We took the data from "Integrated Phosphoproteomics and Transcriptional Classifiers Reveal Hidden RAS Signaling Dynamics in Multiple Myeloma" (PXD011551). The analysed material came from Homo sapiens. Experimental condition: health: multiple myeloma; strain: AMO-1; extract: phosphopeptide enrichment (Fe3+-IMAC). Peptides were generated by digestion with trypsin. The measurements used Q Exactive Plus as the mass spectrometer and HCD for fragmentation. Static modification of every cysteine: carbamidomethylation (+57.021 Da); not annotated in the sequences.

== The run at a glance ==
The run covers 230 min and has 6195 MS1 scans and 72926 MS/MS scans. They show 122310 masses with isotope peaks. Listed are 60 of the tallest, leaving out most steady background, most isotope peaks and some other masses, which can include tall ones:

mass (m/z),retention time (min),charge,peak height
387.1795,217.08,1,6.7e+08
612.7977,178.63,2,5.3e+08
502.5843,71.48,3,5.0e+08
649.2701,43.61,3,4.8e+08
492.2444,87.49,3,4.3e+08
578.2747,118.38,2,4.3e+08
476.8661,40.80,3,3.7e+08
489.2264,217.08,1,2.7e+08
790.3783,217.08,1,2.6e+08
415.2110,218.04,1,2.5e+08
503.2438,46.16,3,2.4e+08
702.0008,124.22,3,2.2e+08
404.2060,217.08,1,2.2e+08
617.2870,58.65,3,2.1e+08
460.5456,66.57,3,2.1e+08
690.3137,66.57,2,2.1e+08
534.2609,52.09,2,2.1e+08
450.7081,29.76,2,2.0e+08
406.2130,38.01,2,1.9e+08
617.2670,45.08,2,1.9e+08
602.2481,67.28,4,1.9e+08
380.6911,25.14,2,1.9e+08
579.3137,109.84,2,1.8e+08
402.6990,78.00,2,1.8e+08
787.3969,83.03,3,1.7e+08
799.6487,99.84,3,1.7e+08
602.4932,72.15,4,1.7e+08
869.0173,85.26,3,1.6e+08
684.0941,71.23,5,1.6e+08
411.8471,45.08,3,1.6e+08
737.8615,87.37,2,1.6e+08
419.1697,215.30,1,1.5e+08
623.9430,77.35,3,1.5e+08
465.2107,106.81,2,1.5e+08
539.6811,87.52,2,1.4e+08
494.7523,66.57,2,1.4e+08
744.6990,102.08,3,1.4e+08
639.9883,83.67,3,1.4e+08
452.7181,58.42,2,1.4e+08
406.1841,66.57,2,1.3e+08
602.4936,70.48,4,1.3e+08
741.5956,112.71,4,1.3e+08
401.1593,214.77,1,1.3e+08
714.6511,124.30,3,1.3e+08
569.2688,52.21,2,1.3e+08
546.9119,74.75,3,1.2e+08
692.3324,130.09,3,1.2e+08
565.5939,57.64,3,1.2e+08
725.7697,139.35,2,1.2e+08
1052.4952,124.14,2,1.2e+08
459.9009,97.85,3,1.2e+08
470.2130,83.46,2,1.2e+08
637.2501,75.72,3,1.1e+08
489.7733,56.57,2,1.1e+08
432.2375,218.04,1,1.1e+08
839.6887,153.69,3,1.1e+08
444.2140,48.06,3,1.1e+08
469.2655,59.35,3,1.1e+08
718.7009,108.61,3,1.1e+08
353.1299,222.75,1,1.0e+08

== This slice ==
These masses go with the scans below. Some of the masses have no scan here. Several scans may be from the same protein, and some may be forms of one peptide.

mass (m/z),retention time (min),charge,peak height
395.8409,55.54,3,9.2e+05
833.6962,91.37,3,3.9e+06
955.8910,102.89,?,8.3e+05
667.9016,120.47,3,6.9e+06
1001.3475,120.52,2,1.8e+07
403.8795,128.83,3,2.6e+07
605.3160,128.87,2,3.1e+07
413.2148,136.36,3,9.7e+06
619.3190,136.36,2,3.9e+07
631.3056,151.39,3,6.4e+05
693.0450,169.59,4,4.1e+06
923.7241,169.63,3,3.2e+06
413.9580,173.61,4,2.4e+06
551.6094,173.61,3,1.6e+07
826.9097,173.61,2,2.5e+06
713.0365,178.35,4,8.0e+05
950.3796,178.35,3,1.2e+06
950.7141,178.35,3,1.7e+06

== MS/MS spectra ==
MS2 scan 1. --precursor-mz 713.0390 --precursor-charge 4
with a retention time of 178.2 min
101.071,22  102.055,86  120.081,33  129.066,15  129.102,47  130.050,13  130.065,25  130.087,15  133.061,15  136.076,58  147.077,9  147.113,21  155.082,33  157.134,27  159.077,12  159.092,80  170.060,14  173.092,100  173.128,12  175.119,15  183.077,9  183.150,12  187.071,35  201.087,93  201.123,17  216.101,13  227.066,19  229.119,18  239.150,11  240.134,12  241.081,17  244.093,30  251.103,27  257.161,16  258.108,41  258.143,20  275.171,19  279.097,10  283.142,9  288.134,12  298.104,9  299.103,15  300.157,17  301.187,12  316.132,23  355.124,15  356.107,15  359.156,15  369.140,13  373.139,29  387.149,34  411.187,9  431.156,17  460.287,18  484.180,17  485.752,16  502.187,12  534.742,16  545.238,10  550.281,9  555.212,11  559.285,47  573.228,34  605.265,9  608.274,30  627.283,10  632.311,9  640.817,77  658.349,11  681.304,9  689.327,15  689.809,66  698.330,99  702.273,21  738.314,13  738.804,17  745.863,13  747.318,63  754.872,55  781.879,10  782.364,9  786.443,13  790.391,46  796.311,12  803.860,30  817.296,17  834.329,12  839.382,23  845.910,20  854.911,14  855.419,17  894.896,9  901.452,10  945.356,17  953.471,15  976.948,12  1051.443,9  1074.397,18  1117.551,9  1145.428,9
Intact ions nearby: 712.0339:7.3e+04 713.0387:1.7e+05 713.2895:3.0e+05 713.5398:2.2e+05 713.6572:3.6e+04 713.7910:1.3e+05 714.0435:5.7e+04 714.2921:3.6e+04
Labelled peaks: {"147.113": "y1 +K", "275.171": "y2 +Q", "460.287": "y4 +GK", "627.283": "y5 +S[+79.9663]", "796.311": "y12²⁺", "201.087": "b2 +AE", "258.108": "b3 +G", "387.149": "b4 +E", "573.228": "b5 +W", "702.273": "b6 +E", "817.296": "b7 +D", "945.356": "b8 +Q", "1074.397": "b9 +E", "1145.428": "b10 +A", "129.102": "y1-H2O", "130.087": "y1-NH3", "257.161": "y2-H2O", "258.143": "y2-NH3", "658.349": "y6-H3PO4", "738.314": "y6-H2O", "786.443": "y7-H3PO4", "534.742": "y9-H3PO4²⁺", "608.274": "y10-H3PO4²⁺", "689.809": "y11-H3PO4²⁺", "747.318": "y12-H3PO4²⁺", "803.860": "y13-H3PO4²⁺", "839.382": "y14-H3PO4²⁺", "183.077": "b2-H2O", "369.140": "b4-H2O", "555.212": "b5-H2O", "173.092": "a2", "359.156": "a4", "545.238": "a5", "159.077": "EG-CO internal", "187.071": "EG internal", "201.123": "LD-CO internal", "229.119": "LD internal", "244.093": "DQ internal", "251.103": "DY-CO internal", "279.097": "DY internal", "300.157": "ALD internal", "431.156": "WED internal", "101.071": "immonium Q", "102.055": "immonium E", "120.081": "immonium F", "136.076": "immonium Y", "159.092": "immonium W"}
ID: AEGEWEDQEALDYFS[+79.9663]DKES[+79.9663]GKQK
Estimated probability: 0.98
Runners-up: n/a
Source protein: Bcl-2-associated transcription factor 1 (BCLAF1, Q9NYF8)

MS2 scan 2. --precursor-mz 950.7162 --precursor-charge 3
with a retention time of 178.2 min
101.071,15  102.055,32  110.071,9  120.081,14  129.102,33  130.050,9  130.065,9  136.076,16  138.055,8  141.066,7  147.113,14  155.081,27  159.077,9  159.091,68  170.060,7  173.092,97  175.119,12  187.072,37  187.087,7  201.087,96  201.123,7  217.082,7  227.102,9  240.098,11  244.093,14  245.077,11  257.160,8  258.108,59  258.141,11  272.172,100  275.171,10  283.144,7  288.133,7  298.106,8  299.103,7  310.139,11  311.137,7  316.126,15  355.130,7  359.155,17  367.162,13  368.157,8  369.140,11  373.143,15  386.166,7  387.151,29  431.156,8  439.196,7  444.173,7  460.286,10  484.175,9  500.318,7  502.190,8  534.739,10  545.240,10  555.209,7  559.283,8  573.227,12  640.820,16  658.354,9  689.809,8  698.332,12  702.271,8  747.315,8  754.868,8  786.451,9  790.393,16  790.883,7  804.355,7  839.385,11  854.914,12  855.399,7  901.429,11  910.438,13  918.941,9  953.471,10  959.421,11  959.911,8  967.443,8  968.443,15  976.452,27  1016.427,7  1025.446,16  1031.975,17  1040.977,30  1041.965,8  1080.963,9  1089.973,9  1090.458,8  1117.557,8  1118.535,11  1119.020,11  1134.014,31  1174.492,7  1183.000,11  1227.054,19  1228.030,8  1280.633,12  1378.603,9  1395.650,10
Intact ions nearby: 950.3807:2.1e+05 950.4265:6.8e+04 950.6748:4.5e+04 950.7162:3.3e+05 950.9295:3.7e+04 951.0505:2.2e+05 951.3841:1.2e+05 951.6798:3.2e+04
Labelled peaks: {"147.113": "y1 +K", "275.171": "y2 +Q", "460.286": "y4 +GK", "201.087": "b2 +AE", "258.108": "b3 +G", "387.151": "b4 +E", "573.227": "b5 +W", "702.271": "b6 +E", "129.102": "y1-H2O", "257.160": "y2-H2O", "258.141": "y2-NH3", "658.354": "y6-H3PO4", "786.451": "y7-H3PO4", "534.739": "y9-H3PO4²⁺", "1378.603": "y11-H3PO4", "689.809": "y11-H3PO4²⁺", "747.315": "y12-H3PO4²⁺", "839.385": "y14-H3PO4²⁺", "1025.446": "y17-H3PO4²⁺", "1089.973": "y18-H3PO4²⁺", "1183.000": "y19-H3PO4²⁺", "240.098": "b3-H2O", "369.140": "b4-H2O", "173.092": "a2", "359.155": "a4", "431.156": "WED internal", "444.173": "DQEA internal", "502.190": "EGEW internal", "101.071": "immonium Q", "102.055": "immonium E", "120.081": "immonium F", "136.076": "immonium Y", "159.091": "immonium W"}
ID: AEGEWEDQEALDYFS[+79.9663]DKES[+79.9663]GKQK selected as M+1
Estimated probability: 0.80
Runners-up: AEGEWEDQEALDY[+79.9663]FSDKES[+79.9663]GKQK selected as M+1 (confidence 0.15)
Localization is not certain.
Source protein: Bcl-2-associated transcription factor 1 (BCLAF1, Q9NYF8)

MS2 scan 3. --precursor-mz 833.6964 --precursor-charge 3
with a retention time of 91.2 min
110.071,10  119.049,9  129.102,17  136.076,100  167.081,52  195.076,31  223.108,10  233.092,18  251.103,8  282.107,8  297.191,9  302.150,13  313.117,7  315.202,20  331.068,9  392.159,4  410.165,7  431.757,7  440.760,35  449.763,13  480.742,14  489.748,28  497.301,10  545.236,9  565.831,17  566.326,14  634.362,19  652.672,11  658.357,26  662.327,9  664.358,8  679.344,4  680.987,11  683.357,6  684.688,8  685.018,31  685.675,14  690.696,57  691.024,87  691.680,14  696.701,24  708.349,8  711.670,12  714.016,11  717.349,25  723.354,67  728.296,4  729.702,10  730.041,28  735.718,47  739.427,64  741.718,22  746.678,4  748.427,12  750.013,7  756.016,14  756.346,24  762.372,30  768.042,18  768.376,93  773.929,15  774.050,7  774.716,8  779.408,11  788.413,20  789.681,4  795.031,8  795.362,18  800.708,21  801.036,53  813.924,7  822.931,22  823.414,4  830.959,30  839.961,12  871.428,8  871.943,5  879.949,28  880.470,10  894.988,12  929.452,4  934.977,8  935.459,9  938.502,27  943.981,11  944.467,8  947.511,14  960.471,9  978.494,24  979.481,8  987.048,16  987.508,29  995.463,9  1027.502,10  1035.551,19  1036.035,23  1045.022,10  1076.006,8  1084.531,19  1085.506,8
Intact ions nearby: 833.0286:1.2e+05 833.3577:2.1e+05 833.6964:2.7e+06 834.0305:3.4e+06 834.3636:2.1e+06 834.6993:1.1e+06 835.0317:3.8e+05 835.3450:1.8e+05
Labelled peaks: {"315.202": "y3 +PAK", "978.494": "y8", "489.748": "y8²⁺", "683.357": "y11²⁺ +HHI", "788.413": "y13²⁺ +PI", "331.068": "b2 +YS[+79.9663]", "129.102": "y1-H2O", "297.191": "y3-H2O", "960.471": "y8-H2O", "440.760": "y8-H3PO4²⁺", "480.742": "y8-H2O²⁺", "497.301": "y9-H3PO4²⁺", "565.831": "y10-H3PO4²⁺", "634.362": "y11-H3PO4²⁺", "739.427": "y13-H3PO4²⁺", "779.408": "y13-H2O²⁺", "822.931": "y14-H3PO4²⁺", "879.949": "y15-H3PO4²⁺", "943.981": "y16-H3PO4²⁺", "987.508": "y17-H3PO4²⁺", "1036.035": "y18-H3PO4²⁺", "1076.006": "y18-H2O²⁺", "233.092": "b2-H3PO4", "545.236": "b5-H3PO4", "801.036": "p-H3PO4³⁺", "110.071": "immonium H", "136.076": "immonium Y"}
ID: YS[+79.9663]PSQNS[+79.9663]PIHHIPSRRS[+79.9663]PAK
Estimated probability: 0.70
Runners-up: YSPS[+79.9663]QNS[+79.9663]PIHHIPSRRS[+79.9663]PAK (confidence 0.15); YS[+79.9663]PSQNS[+79.9663]PIHHIPS[+79.9663]RRSPAK (confidence 0.10)
Localization is not certain.
Source protein: Bcl-2-associated transcription factor 1 (BCLAF1, Q9NYF8)

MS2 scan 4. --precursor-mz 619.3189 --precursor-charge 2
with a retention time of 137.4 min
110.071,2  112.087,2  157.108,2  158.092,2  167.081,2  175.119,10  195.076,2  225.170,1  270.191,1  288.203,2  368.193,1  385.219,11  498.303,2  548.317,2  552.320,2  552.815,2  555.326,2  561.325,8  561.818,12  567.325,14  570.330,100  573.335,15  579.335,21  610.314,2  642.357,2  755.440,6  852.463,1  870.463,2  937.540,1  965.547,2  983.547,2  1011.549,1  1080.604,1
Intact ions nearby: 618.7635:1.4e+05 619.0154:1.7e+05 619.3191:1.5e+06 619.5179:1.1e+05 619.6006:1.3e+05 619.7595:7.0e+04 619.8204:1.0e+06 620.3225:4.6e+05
Labelled peaks: {"175.119": "y1 +R", "288.203": "y2 +L", "573.335": "y5 +PST", "270.191": "b2 +RI", "385.219": "b3 +D", "498.303": "b4 +I", "157.108": "y1-H2O", "158.092": "y1-NH3", "555.326": "y5-H2O", "642.357": "y6-H3PO4", "755.440": "y7-H3PO4", "870.463": "y8-H3PO4", "983.547": "y9-H3PO4", "368.193": "b3-NH3", "567.325": "b5-H3PO4", "852.463": "b8-H3PO4", "965.547": "b9-H3PO4", "570.330": "p-H3PO4²⁺", "610.314": "p-H2O²⁺", "112.087": "immonium R-NH3"}
ID: RIDIS[+79.9663]PSTLR
Estimated probability: 0.99
Runners-up: n/a
Source protein: Bcl-2-associated transcription factor 1 (BCLAF1, Q9NYF8)

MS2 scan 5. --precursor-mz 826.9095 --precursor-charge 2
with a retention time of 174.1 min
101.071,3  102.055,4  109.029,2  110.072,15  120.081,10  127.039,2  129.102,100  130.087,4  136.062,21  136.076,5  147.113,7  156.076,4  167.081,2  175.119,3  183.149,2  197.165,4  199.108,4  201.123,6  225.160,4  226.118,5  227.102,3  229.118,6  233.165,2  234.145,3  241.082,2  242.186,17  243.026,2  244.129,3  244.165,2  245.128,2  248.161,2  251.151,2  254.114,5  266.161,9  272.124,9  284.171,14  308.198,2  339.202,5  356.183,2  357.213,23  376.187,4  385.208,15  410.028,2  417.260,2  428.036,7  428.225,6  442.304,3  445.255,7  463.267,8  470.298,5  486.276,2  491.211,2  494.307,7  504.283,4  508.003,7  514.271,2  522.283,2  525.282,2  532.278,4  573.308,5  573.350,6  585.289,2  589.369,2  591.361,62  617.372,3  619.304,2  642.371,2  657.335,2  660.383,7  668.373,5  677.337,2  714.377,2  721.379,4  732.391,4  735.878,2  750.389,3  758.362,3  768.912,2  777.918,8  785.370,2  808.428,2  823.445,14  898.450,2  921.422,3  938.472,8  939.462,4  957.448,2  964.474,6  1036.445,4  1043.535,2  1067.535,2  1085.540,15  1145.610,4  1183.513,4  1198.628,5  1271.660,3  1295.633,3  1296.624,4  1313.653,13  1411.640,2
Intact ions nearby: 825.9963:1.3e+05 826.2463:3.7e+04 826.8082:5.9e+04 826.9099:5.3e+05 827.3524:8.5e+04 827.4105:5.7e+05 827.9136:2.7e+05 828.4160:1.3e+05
Labelled peaks: {"147.113": "y1 +K", "284.171": "y2 +H", "494.307": "y4 +PL", "591.361": "y5 +P", "758.362": "y6 +S[+79.9663]", "921.422": "y7 +Y", "1036.445": "y8 +D", "1183.513": "y9 +F", "1411.640": "y11 +DL", "242.186": "b2 +LK", "357.213": "b3 +D", "470.298": "b4 +L", "617.372": "b5 +F", "732.391": "b6 +D", "129.102": "y1-H2O", "130.087": "y1-NH3", "266.161": "y2-H2O", "660.383": "y6-H3PO4", "823.445": "y7-H3PO4", "938.472": "y8-H3PO4", "1085.540": "y9-H3PO4", "1198.628": "y10-H3PO4", "1313.653": "y11-H3PO4", "657.335": "y11-H3PO4²⁺", "721.379": "y12-H3PO4²⁺", "225.160": "b2-NH3", "339.202": "b3-H2O", "714.377": "b6-H2O", "964.474": "b8-H3PO4", "1271.660": "b11-H3PO4", "442.304": "a4", "589.369": "a5", "777.918": "p-H3PO4²⁺", "201.123": "DL-CO internal", "229.118": "DL internal", "244.129": "KD internal", "251.151": "LH internal", "308.198": "PPL internal", "376.187": "DLF internal", "445.255": "PPLH internal", "491.211": "DLFD internal", "504.283": "KDLF internal", "110.072": "immonium H", "120.081": "immonium F", "136.076": "immonium Y"}
ID: LKDLFDYS[+79.9663]PPLHK
Estimated probability: 0.99
Runners-up: n/a
Source protein: Bcl-2-associated transcription factor 1 (BCLAF1, Q9NYF8)

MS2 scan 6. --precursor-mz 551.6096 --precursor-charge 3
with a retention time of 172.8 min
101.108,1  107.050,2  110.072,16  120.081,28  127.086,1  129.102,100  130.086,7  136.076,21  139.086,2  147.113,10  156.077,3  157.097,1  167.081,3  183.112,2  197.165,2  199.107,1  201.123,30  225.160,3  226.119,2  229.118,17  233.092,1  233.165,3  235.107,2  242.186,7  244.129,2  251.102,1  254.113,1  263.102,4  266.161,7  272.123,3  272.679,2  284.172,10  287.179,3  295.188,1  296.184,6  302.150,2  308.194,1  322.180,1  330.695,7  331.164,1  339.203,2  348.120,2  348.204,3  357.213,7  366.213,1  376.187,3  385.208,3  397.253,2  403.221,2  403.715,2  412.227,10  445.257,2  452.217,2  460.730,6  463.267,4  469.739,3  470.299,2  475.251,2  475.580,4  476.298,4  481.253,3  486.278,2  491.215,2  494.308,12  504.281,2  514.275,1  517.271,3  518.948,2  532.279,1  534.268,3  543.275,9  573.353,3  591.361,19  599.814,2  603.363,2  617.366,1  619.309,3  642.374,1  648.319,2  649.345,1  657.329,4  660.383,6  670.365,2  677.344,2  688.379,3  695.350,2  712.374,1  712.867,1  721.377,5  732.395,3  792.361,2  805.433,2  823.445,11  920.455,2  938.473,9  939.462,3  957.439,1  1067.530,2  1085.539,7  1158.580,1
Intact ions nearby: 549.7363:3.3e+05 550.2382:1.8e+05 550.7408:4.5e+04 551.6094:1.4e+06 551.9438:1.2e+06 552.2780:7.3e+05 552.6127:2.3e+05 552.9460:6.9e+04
The same neutral mass as scan 5, in a different charge state. Recurring here: scan 5's b3, b4, b5, b6, y1, y2, y4 and y5.
Labelled peaks: {"147.113": "y1 +K", "284.172": "y2 +H", "397.253": "y3 +L", "494.308": "y4 +P", "591.361": "y5 +P", "296.184": "y5²⁺", "242.186": "b2 +LK", "357.213": "b3 +D", "470.299": "b4 +L", "617.366": "b5 +F", "732.395": "b6 +D", "129.102": "y1-H2O", "130.086": "y1-NH3", "266.161": "y2-H2O", "476.298": "y4-H2O", "660.383": "y6-H3PO4", "330.695": "y6-H3PO4²⁺", "823.445": "y7-H3PO4", "412.227": "y7-H3PO4²⁺", "938.473": "y8-H3PO4", "469.739": "y8-H3PO4²⁺", "1085.539": "y9-H3PO4", "543.275": "y9-H3PO4²⁺", "599.814": "y10-H3PO4²⁺", "657.329": "y11-H3PO4²⁺", "721.377": "y12-H3PO4²⁺", "225.160": "b2-NH3", "339.203": "b3-H2O", "1158.580": "b10-H3PO4", "518.948": "p-H3PO4³⁺", "201.123": "DL-CO internal", "229.118": "DL internal", "235.107": "FD-CO internal", "244.129": "KD internal", "263.102": "FD internal", "308.194": "PPL internal", "348.204": "PLH internal", "376.187": "DLF internal", "445.257": "PPLH internal", "491.215": "DLFD internal", "504.281": "KDLF internal", "101.108": "immonium K", "110.072": "immonium H", "120.081": "immonium F", "136.076": "immonium Y"}
ID: LKDLFDYS[+79.9663]PPLHK
Estimated probability: 0.99
Runners-up: n/a
Source protein: Bcl-2-associated transcription factor 1 (BCLAF1, Q9NYF8)

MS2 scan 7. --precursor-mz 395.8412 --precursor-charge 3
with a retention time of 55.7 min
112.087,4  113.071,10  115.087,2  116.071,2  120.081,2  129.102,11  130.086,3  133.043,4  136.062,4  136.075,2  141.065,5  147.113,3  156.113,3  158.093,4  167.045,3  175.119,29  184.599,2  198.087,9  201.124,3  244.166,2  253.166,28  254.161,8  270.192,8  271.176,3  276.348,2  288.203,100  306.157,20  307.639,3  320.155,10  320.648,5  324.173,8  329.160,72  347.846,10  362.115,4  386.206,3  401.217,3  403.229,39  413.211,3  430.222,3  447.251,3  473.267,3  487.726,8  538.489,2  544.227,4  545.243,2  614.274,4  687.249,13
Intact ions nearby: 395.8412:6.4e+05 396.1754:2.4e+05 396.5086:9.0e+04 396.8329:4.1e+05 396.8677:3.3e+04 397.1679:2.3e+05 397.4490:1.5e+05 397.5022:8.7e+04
Labelled peaks: {"175.119": "y1 +R", "288.203": "y2 +L", "403.229": "y3 +D", "270.192": "b2 +LR", "430.222": "b3 +C", "545.243": "b4 +D", "158.093": "y1-NH3", "271.176": "y2-NH3", "386.206": "y3-NH3", "487.726": "y8-H3PO4²⁺", "253.166": "b2-NH3", "614.274": "b5-H3PO4", "307.639": "b5-H3PO4²⁺", "112.087": "immonium R-NH3", "133.043": "immonium C(cam)"}
ID: LRCDS[+79.9663]ADLR
Estimated probability: 0.99
Runners-up: n/a
Source protein: Bcl-2-associated transcription factor 1 (BCLAF1, Q9NYF8)

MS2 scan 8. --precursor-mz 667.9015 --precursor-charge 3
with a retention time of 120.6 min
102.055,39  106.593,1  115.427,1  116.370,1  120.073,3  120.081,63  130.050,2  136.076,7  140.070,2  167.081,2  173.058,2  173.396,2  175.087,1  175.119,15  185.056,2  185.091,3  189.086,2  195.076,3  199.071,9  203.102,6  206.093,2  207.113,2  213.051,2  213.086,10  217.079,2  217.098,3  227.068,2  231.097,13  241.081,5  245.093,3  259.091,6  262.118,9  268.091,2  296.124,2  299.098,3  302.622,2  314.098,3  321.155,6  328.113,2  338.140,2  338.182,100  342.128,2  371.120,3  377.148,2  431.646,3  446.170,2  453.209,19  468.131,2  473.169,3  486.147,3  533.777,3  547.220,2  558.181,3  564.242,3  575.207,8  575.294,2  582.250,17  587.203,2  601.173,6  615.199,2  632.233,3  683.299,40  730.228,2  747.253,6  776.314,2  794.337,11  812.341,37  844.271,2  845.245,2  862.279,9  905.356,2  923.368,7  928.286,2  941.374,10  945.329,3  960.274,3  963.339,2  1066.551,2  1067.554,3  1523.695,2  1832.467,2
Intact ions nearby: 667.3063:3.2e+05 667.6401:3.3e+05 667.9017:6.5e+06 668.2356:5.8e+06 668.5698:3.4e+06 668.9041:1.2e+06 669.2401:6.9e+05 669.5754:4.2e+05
Labelled peaks: {"175.119": "y1 +R", "338.182": "y2 +Y", "453.209": "y3 +D", "582.250": "y4 +E", "683.299": "y5 +T", "812.341": "y6 +E", "262.118": "b2 +FN", "377.148": "b3 +D", "321.155": "y2-NH3", "564.242": "y4-H2O", "794.337": "y6-H2O", "923.368": "y7-H2O", "245.093": "b2-NH3", "446.170": "b4-H3PO4", "575.207": "b5-H3PO4", "632.233": "b6-H3PO4", "747.253": "b7-H3PO4", "862.279": "b8-H3PO4", "963.339": "b9-H3PO4", "203.102": "TE-CO internal", "213.086": "TE-H2O internal", "231.097": "TE internal", "241.081": "EE-H2O internal", "259.091": "EE internal", "102.055": "immonium E", "120.081": "immonium F", "136.076": "immonium Y"}
ID: FNDS[+79.9663]EGDDTEETEDYR
Estimated probability: 0.99
Runners-up: n/a
Source protein: Bcl-2-associated transcription factor 1 (BCLAF1, Q9NYF8)

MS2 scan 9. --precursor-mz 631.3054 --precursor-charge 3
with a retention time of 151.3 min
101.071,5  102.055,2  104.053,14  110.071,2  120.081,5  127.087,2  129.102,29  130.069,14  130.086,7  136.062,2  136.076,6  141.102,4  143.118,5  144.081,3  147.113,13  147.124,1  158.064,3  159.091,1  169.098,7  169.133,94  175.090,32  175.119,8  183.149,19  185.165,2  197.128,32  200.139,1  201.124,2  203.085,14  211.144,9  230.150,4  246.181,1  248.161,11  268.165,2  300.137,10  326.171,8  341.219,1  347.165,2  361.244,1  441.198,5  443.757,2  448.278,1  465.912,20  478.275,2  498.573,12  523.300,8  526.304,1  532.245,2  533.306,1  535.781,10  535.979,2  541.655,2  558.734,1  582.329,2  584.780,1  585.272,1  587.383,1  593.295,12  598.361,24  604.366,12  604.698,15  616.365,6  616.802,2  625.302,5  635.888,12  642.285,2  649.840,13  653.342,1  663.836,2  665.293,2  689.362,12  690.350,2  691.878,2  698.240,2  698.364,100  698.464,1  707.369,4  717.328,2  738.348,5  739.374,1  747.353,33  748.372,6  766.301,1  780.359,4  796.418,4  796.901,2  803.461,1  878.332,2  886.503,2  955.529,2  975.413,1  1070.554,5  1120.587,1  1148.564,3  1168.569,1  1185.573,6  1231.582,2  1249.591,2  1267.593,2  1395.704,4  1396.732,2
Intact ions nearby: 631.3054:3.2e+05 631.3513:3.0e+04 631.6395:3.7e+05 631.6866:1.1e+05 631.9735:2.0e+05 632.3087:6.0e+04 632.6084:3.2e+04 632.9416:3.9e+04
Labelled peaks: {"147.113": "y1 +K", "248.161": "y2 +T", "361.244": "y3 +L", "448.278": "y4 +S", "616.365": "y6 +PA", "886.503": "y8 +NR", "443.757": "y8²⁺", "642.285": "y11²⁺ +DDS[+79.9663]", "747.353": "y13²⁺ +PL", "203.085": "b2 +MA", "300.137": "b3 +P", "129.102": "y1-H2O", "130.086": "y1-NH3", "230.150": "y2-H2O", "598.361": "y6-H2O", "955.529": "y9-H3PO4", "478.275": "y9-H3PO4²⁺", "1070.554": "y10-H3PO4", "535.781": "y10-H3PO4²⁺", "1185.573": "y11-H3PO4", "593.295": "y11-H3PO4²⁺", "649.840": "y12-H3PO4²⁺", "698.364": "y13-H3PO4²⁺", "738.348": "y13-H2O²⁺", "796.418": "y15-H3PO4²⁺", "175.090": "a2", "625.302": "p-H2O³⁺", "141.102": "AP-CO internal", "169.098": "AP internal", "169.133": "PV-CO internal", "183.149": "PL-CO internal", "197.128": "PV internal", "201.124": "SL internal", "211.144": "PL internal", "268.165": "APV internal", "326.171": "PLD internal", "441.198": "PLDD internal", "104.053": "immonium M"}
ID: MAPVPLDDS[+79.9663]NRPASLTK
Estimated probability: 0.99
Runners-up: n/a
Source protein: Bcl-2-associated transcription factor 1 (BCLAF1, Q9NYF8)

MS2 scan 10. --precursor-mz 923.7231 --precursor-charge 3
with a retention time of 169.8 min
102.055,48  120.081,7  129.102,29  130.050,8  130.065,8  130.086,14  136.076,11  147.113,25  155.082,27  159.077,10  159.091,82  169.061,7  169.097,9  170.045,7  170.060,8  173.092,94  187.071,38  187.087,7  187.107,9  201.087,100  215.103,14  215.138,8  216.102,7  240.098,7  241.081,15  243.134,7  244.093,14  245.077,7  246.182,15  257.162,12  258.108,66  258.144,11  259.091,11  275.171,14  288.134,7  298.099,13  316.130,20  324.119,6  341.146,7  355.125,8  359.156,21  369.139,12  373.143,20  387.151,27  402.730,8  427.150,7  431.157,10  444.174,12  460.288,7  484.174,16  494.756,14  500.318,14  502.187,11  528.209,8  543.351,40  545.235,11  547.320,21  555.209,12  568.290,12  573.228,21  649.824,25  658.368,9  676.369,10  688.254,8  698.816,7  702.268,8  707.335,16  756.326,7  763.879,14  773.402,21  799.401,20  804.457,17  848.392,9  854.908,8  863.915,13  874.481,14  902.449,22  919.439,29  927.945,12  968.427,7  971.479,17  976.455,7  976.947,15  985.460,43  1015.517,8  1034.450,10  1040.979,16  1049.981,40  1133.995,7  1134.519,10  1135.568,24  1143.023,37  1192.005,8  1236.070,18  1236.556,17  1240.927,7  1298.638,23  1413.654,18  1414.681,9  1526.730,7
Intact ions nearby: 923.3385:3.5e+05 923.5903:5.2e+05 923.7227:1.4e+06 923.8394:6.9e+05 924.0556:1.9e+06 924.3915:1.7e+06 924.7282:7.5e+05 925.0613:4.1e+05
Against scan 1, the neutral mass is about 79.98 Da lighter. The peaks in common include that scan's b2, b3, b4, b5, b6, y1, y2 and y4. Moved by the same mass, divided by the ion's charge: scan 1's y12²⁺ to 756.326.
Labelled peaks: {"147.113": "y1 +K", "275.171": "y2 +Q", "460.288": "y4 +GK", "547.320": "y5 +S", "676.369": "y6 +E", "804.457": "y7 +K", "402.730": "y7²⁺", "698.816": "y11²⁺", "756.326": "y12²⁺ +D", "848.392": "y14²⁺ +AL", "976.947": "y16²⁺ +QE", "1034.450": "y17²⁺ +D", "1192.005": "y19²⁺ +WE", "201.087": "b2 +AE", "258.108": "b3 +G", "387.151": "b4 +E", "573.228": "b5 +W", "702.268": "b6 +E", "129.102": "y1-H2O", "130.086": "y1-NH3", "257.162": "y2-H2O", "258.144": "y2-NH3", "902.449": "y8-NH3", "494.756": "y9-H3PO4²⁺", "1135.568": "y10-H3PO4", "568.290": "y10-H3PO4²⁺", "1298.638": "y11-H3PO4", "649.824": "y11-H3PO4²⁺", "1413.654": "y12-H3PO4", "707.335": "y12-H3PO4²⁺", "1526.730": "y13-H3PO4", "763.879": "y13-H3PO4²⁺", "799.401": "y14-H3PO4²⁺", "863.915": "y15-H3PO4²⁺", "927.945": "y16-H3PO4²⁺", "968.427": "y16-NH3²⁺", "985.460": "y17-H3PO4²⁺", "1049.981": "y18-H3PO4²⁺", "1143.023": "y19-H3PO4²⁺", "1236.070": "y21-H3PO4²⁺", "240.098": "b3-H2O", "369.139": "b4-H2O", "173.092": "a2", "359.156": "a4", "545.235": "a5", "159.077": "EG-CO internal", "169.061": "EG-H2O internal", "187.071": "EG internal", "244.093": "DQ internal", "245.077": "ED internal", "288.134": "EW-CO internal", "316.130": "EW internal", "431.157": "WED internal", "444.174": "DQEA internal", "102.055": "immonium E", "120.081": "immonium F", "136.076": "immonium Y", "159.091": "immonium W"}
ID: AEGEWEDQEALDYFS[+79.9663]DKESGKQK
Estimated probability: 0.99
Runners-up: n/a
Source protein: Bcl-2-associated transcription factor 1 (BCLAF1, Q9NYF8)

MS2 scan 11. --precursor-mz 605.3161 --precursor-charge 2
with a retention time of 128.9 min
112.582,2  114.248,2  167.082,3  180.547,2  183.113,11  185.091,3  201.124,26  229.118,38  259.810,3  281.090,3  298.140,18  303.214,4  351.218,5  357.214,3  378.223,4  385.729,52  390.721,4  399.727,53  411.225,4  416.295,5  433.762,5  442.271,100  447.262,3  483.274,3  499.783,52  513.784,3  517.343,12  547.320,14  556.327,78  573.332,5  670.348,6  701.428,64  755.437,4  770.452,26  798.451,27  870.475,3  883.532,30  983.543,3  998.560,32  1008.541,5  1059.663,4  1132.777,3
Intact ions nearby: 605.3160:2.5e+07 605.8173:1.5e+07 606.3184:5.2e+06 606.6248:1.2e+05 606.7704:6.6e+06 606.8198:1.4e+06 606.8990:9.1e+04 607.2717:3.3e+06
Labelled peaks: {"303.214": "y2 +RK", "416.295": "y3 +L", "517.343": "y4 +T", "701.428": "y6 +PS", "351.218": "y6²⁺", "229.118": "b2 +ID", "770.452": "y7-H3PO4", "385.729": "y7-H3PO4²⁺", "883.532": "y8-H3PO4", "442.271": "y8-H3PO4²⁺", "998.560": "y9-H3PO4", "499.783": "y9-H3PO4²⁺", "411.225": "b4-H3PO4", "483.274": "b9-H3PO4²⁺", "201.124": "a2", "556.327": "p-H3PO4²⁺", "167.082": "PS-H2O internal", "185.091": "PS internal", "281.090": "IS[+79.9663] internal"}
ID: IDIS[+79.9663]PSTLRK
Estimated probability: 0.99
Runners-up: n/a
Source protein: Bcl-2-associated transcription factor 1 (BCLAF1, Q9NYF8)

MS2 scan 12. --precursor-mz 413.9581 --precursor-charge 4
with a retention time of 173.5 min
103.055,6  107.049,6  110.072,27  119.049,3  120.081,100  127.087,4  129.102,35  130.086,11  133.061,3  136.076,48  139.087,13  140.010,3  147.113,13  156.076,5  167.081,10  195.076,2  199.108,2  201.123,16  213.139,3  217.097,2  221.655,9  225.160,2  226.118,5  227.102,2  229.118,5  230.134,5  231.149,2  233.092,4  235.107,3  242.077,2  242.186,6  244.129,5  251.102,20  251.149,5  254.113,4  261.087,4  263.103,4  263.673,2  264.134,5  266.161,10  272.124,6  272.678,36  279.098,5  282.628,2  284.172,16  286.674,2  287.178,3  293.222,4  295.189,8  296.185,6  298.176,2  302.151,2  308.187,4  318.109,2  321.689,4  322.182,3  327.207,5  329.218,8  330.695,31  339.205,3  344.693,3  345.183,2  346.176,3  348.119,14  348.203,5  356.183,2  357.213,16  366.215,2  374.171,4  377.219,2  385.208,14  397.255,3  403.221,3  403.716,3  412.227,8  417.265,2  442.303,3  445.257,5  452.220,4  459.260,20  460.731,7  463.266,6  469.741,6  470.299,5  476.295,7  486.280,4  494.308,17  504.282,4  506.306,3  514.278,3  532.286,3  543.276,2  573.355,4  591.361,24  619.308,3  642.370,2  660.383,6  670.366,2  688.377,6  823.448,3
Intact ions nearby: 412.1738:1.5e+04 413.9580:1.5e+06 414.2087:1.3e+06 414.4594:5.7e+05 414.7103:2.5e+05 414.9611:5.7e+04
The same neutral mass as scan 5, at another charge. Recurring here: scan 5's b2, b3, b4, y1, y2, y4 and y5.
Labelled peaks: {"147.113": "y1 +K", "284.172": "y2 +H", "397.255": "y3 +L", "494.308": "y4 +P", "591.361": "y5 +P", "296.185": "y5²⁺", "242.186": "b2 +LK", "357.213": "b3 +D", "470.299": "b4 +L", "129.102": "y1-H2O", "130.086": "y1-NH3", "266.161": "y2-H2O", "476.295": "y4-H2O", "660.383": "y6-H3PO4", "330.695": "y6-H3PO4²⁺", "823.448": "y7-H3PO4", "412.227": "y7-H3PO4²⁺", "469.741": "y8-H3PO4²⁺", "543.276": "y9-H3PO4²⁺", "225.160": "b2-NH3", "339.205": "b3-H2O", "329.218": "a3", "442.303": "a4", "201.123": "DL-CO internal", "229.118": "DL internal", "235.107": "FD-CO internal", "244.129": "KD internal", "251.102": "DY-CO internal", "251.149": "LH internal", "263.103": "FD internal", "279.098": "DY internal", "348.203": "PLH internal", "445.257": "PPLH internal", "504.282": "KDLF internal", "110.072": "immonium H", "120.081": "immonium F", "136.076": "immonium Y"}
ID: LKDLFDYS[+79.9663]PPLHK
Estimated probability: 0.99
Runners-up: n/a
Source protein: Bcl-2-associated transcription factor 1 (BCLAF1, Q9NYF8)

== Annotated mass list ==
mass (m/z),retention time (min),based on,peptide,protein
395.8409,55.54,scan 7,LRCDS[+79.9663]ADLR,BCLAF1
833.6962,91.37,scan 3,YS[+79.9663]PSQNS[+79.9663]PIHHIPSRRS[+79.9663]PAK (site uncertain),BCLAF1
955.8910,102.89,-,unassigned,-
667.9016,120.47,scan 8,FNDS[+79.9663]EGDDTEETEDYR,BCLAF1
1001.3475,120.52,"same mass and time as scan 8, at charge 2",FNDS[+79.9663]EGDDTEETEDYR,BCLAF1
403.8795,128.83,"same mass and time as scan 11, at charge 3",IDIS[+79.9663]PSTLRK,BCLAF1
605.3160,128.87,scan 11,IDIS[+79.9663]PSTLRK,BCLAF1
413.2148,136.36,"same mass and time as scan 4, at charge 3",RIDIS[+79.9663]PSTLR,BCLAF1
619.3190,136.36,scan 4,RIDIS[+79.9663]PSTLR,BCLAF1
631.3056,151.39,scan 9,MAPVPLDDS[+79.9663]NRPASLTK,BCLAF1
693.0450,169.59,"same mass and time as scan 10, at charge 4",AEGEWEDQEALDYFS[+79.9663]DKESGKQK,BCLAF1
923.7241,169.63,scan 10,AEGEWEDQEALDYFS[+79.9663]DKESGKQK,BCLAF1
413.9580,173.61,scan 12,LKDLFDYS[+79.9663]PPLHK,BCLAF1
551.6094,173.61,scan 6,LKDLFDYS[+79.9663]PPLHK,BCLAF1
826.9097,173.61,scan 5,LKDLFDYS[+79.9663]PPLHK,BCLAF1
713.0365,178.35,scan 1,AEGEWEDQEALDYFS[+79.9663]DKES[+79.9663]GKQK,BCLAF1
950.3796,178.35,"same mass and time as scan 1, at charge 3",AEGEWEDQEALDYFS[+79.9663]DKES[+79.9663]GKQK,BCLAF1
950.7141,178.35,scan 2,AEGEWEDQEALDYFS[+79.9663]DKES[+79.9663]GKQK selected as M+1 (site uncertain),BCLAF1

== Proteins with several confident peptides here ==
- Scans 1, 2, 3, 4, 5, 6, 7, 8, 9, 10, 11 and 12: 8 peptides of Bcl-2-associated transcription factor 1 (BCLAF1, Q9NYF8). These scans cover residues 284-303, 371-409, 505-517, 551-567, 654-664 and 686-694 of its 920 residues.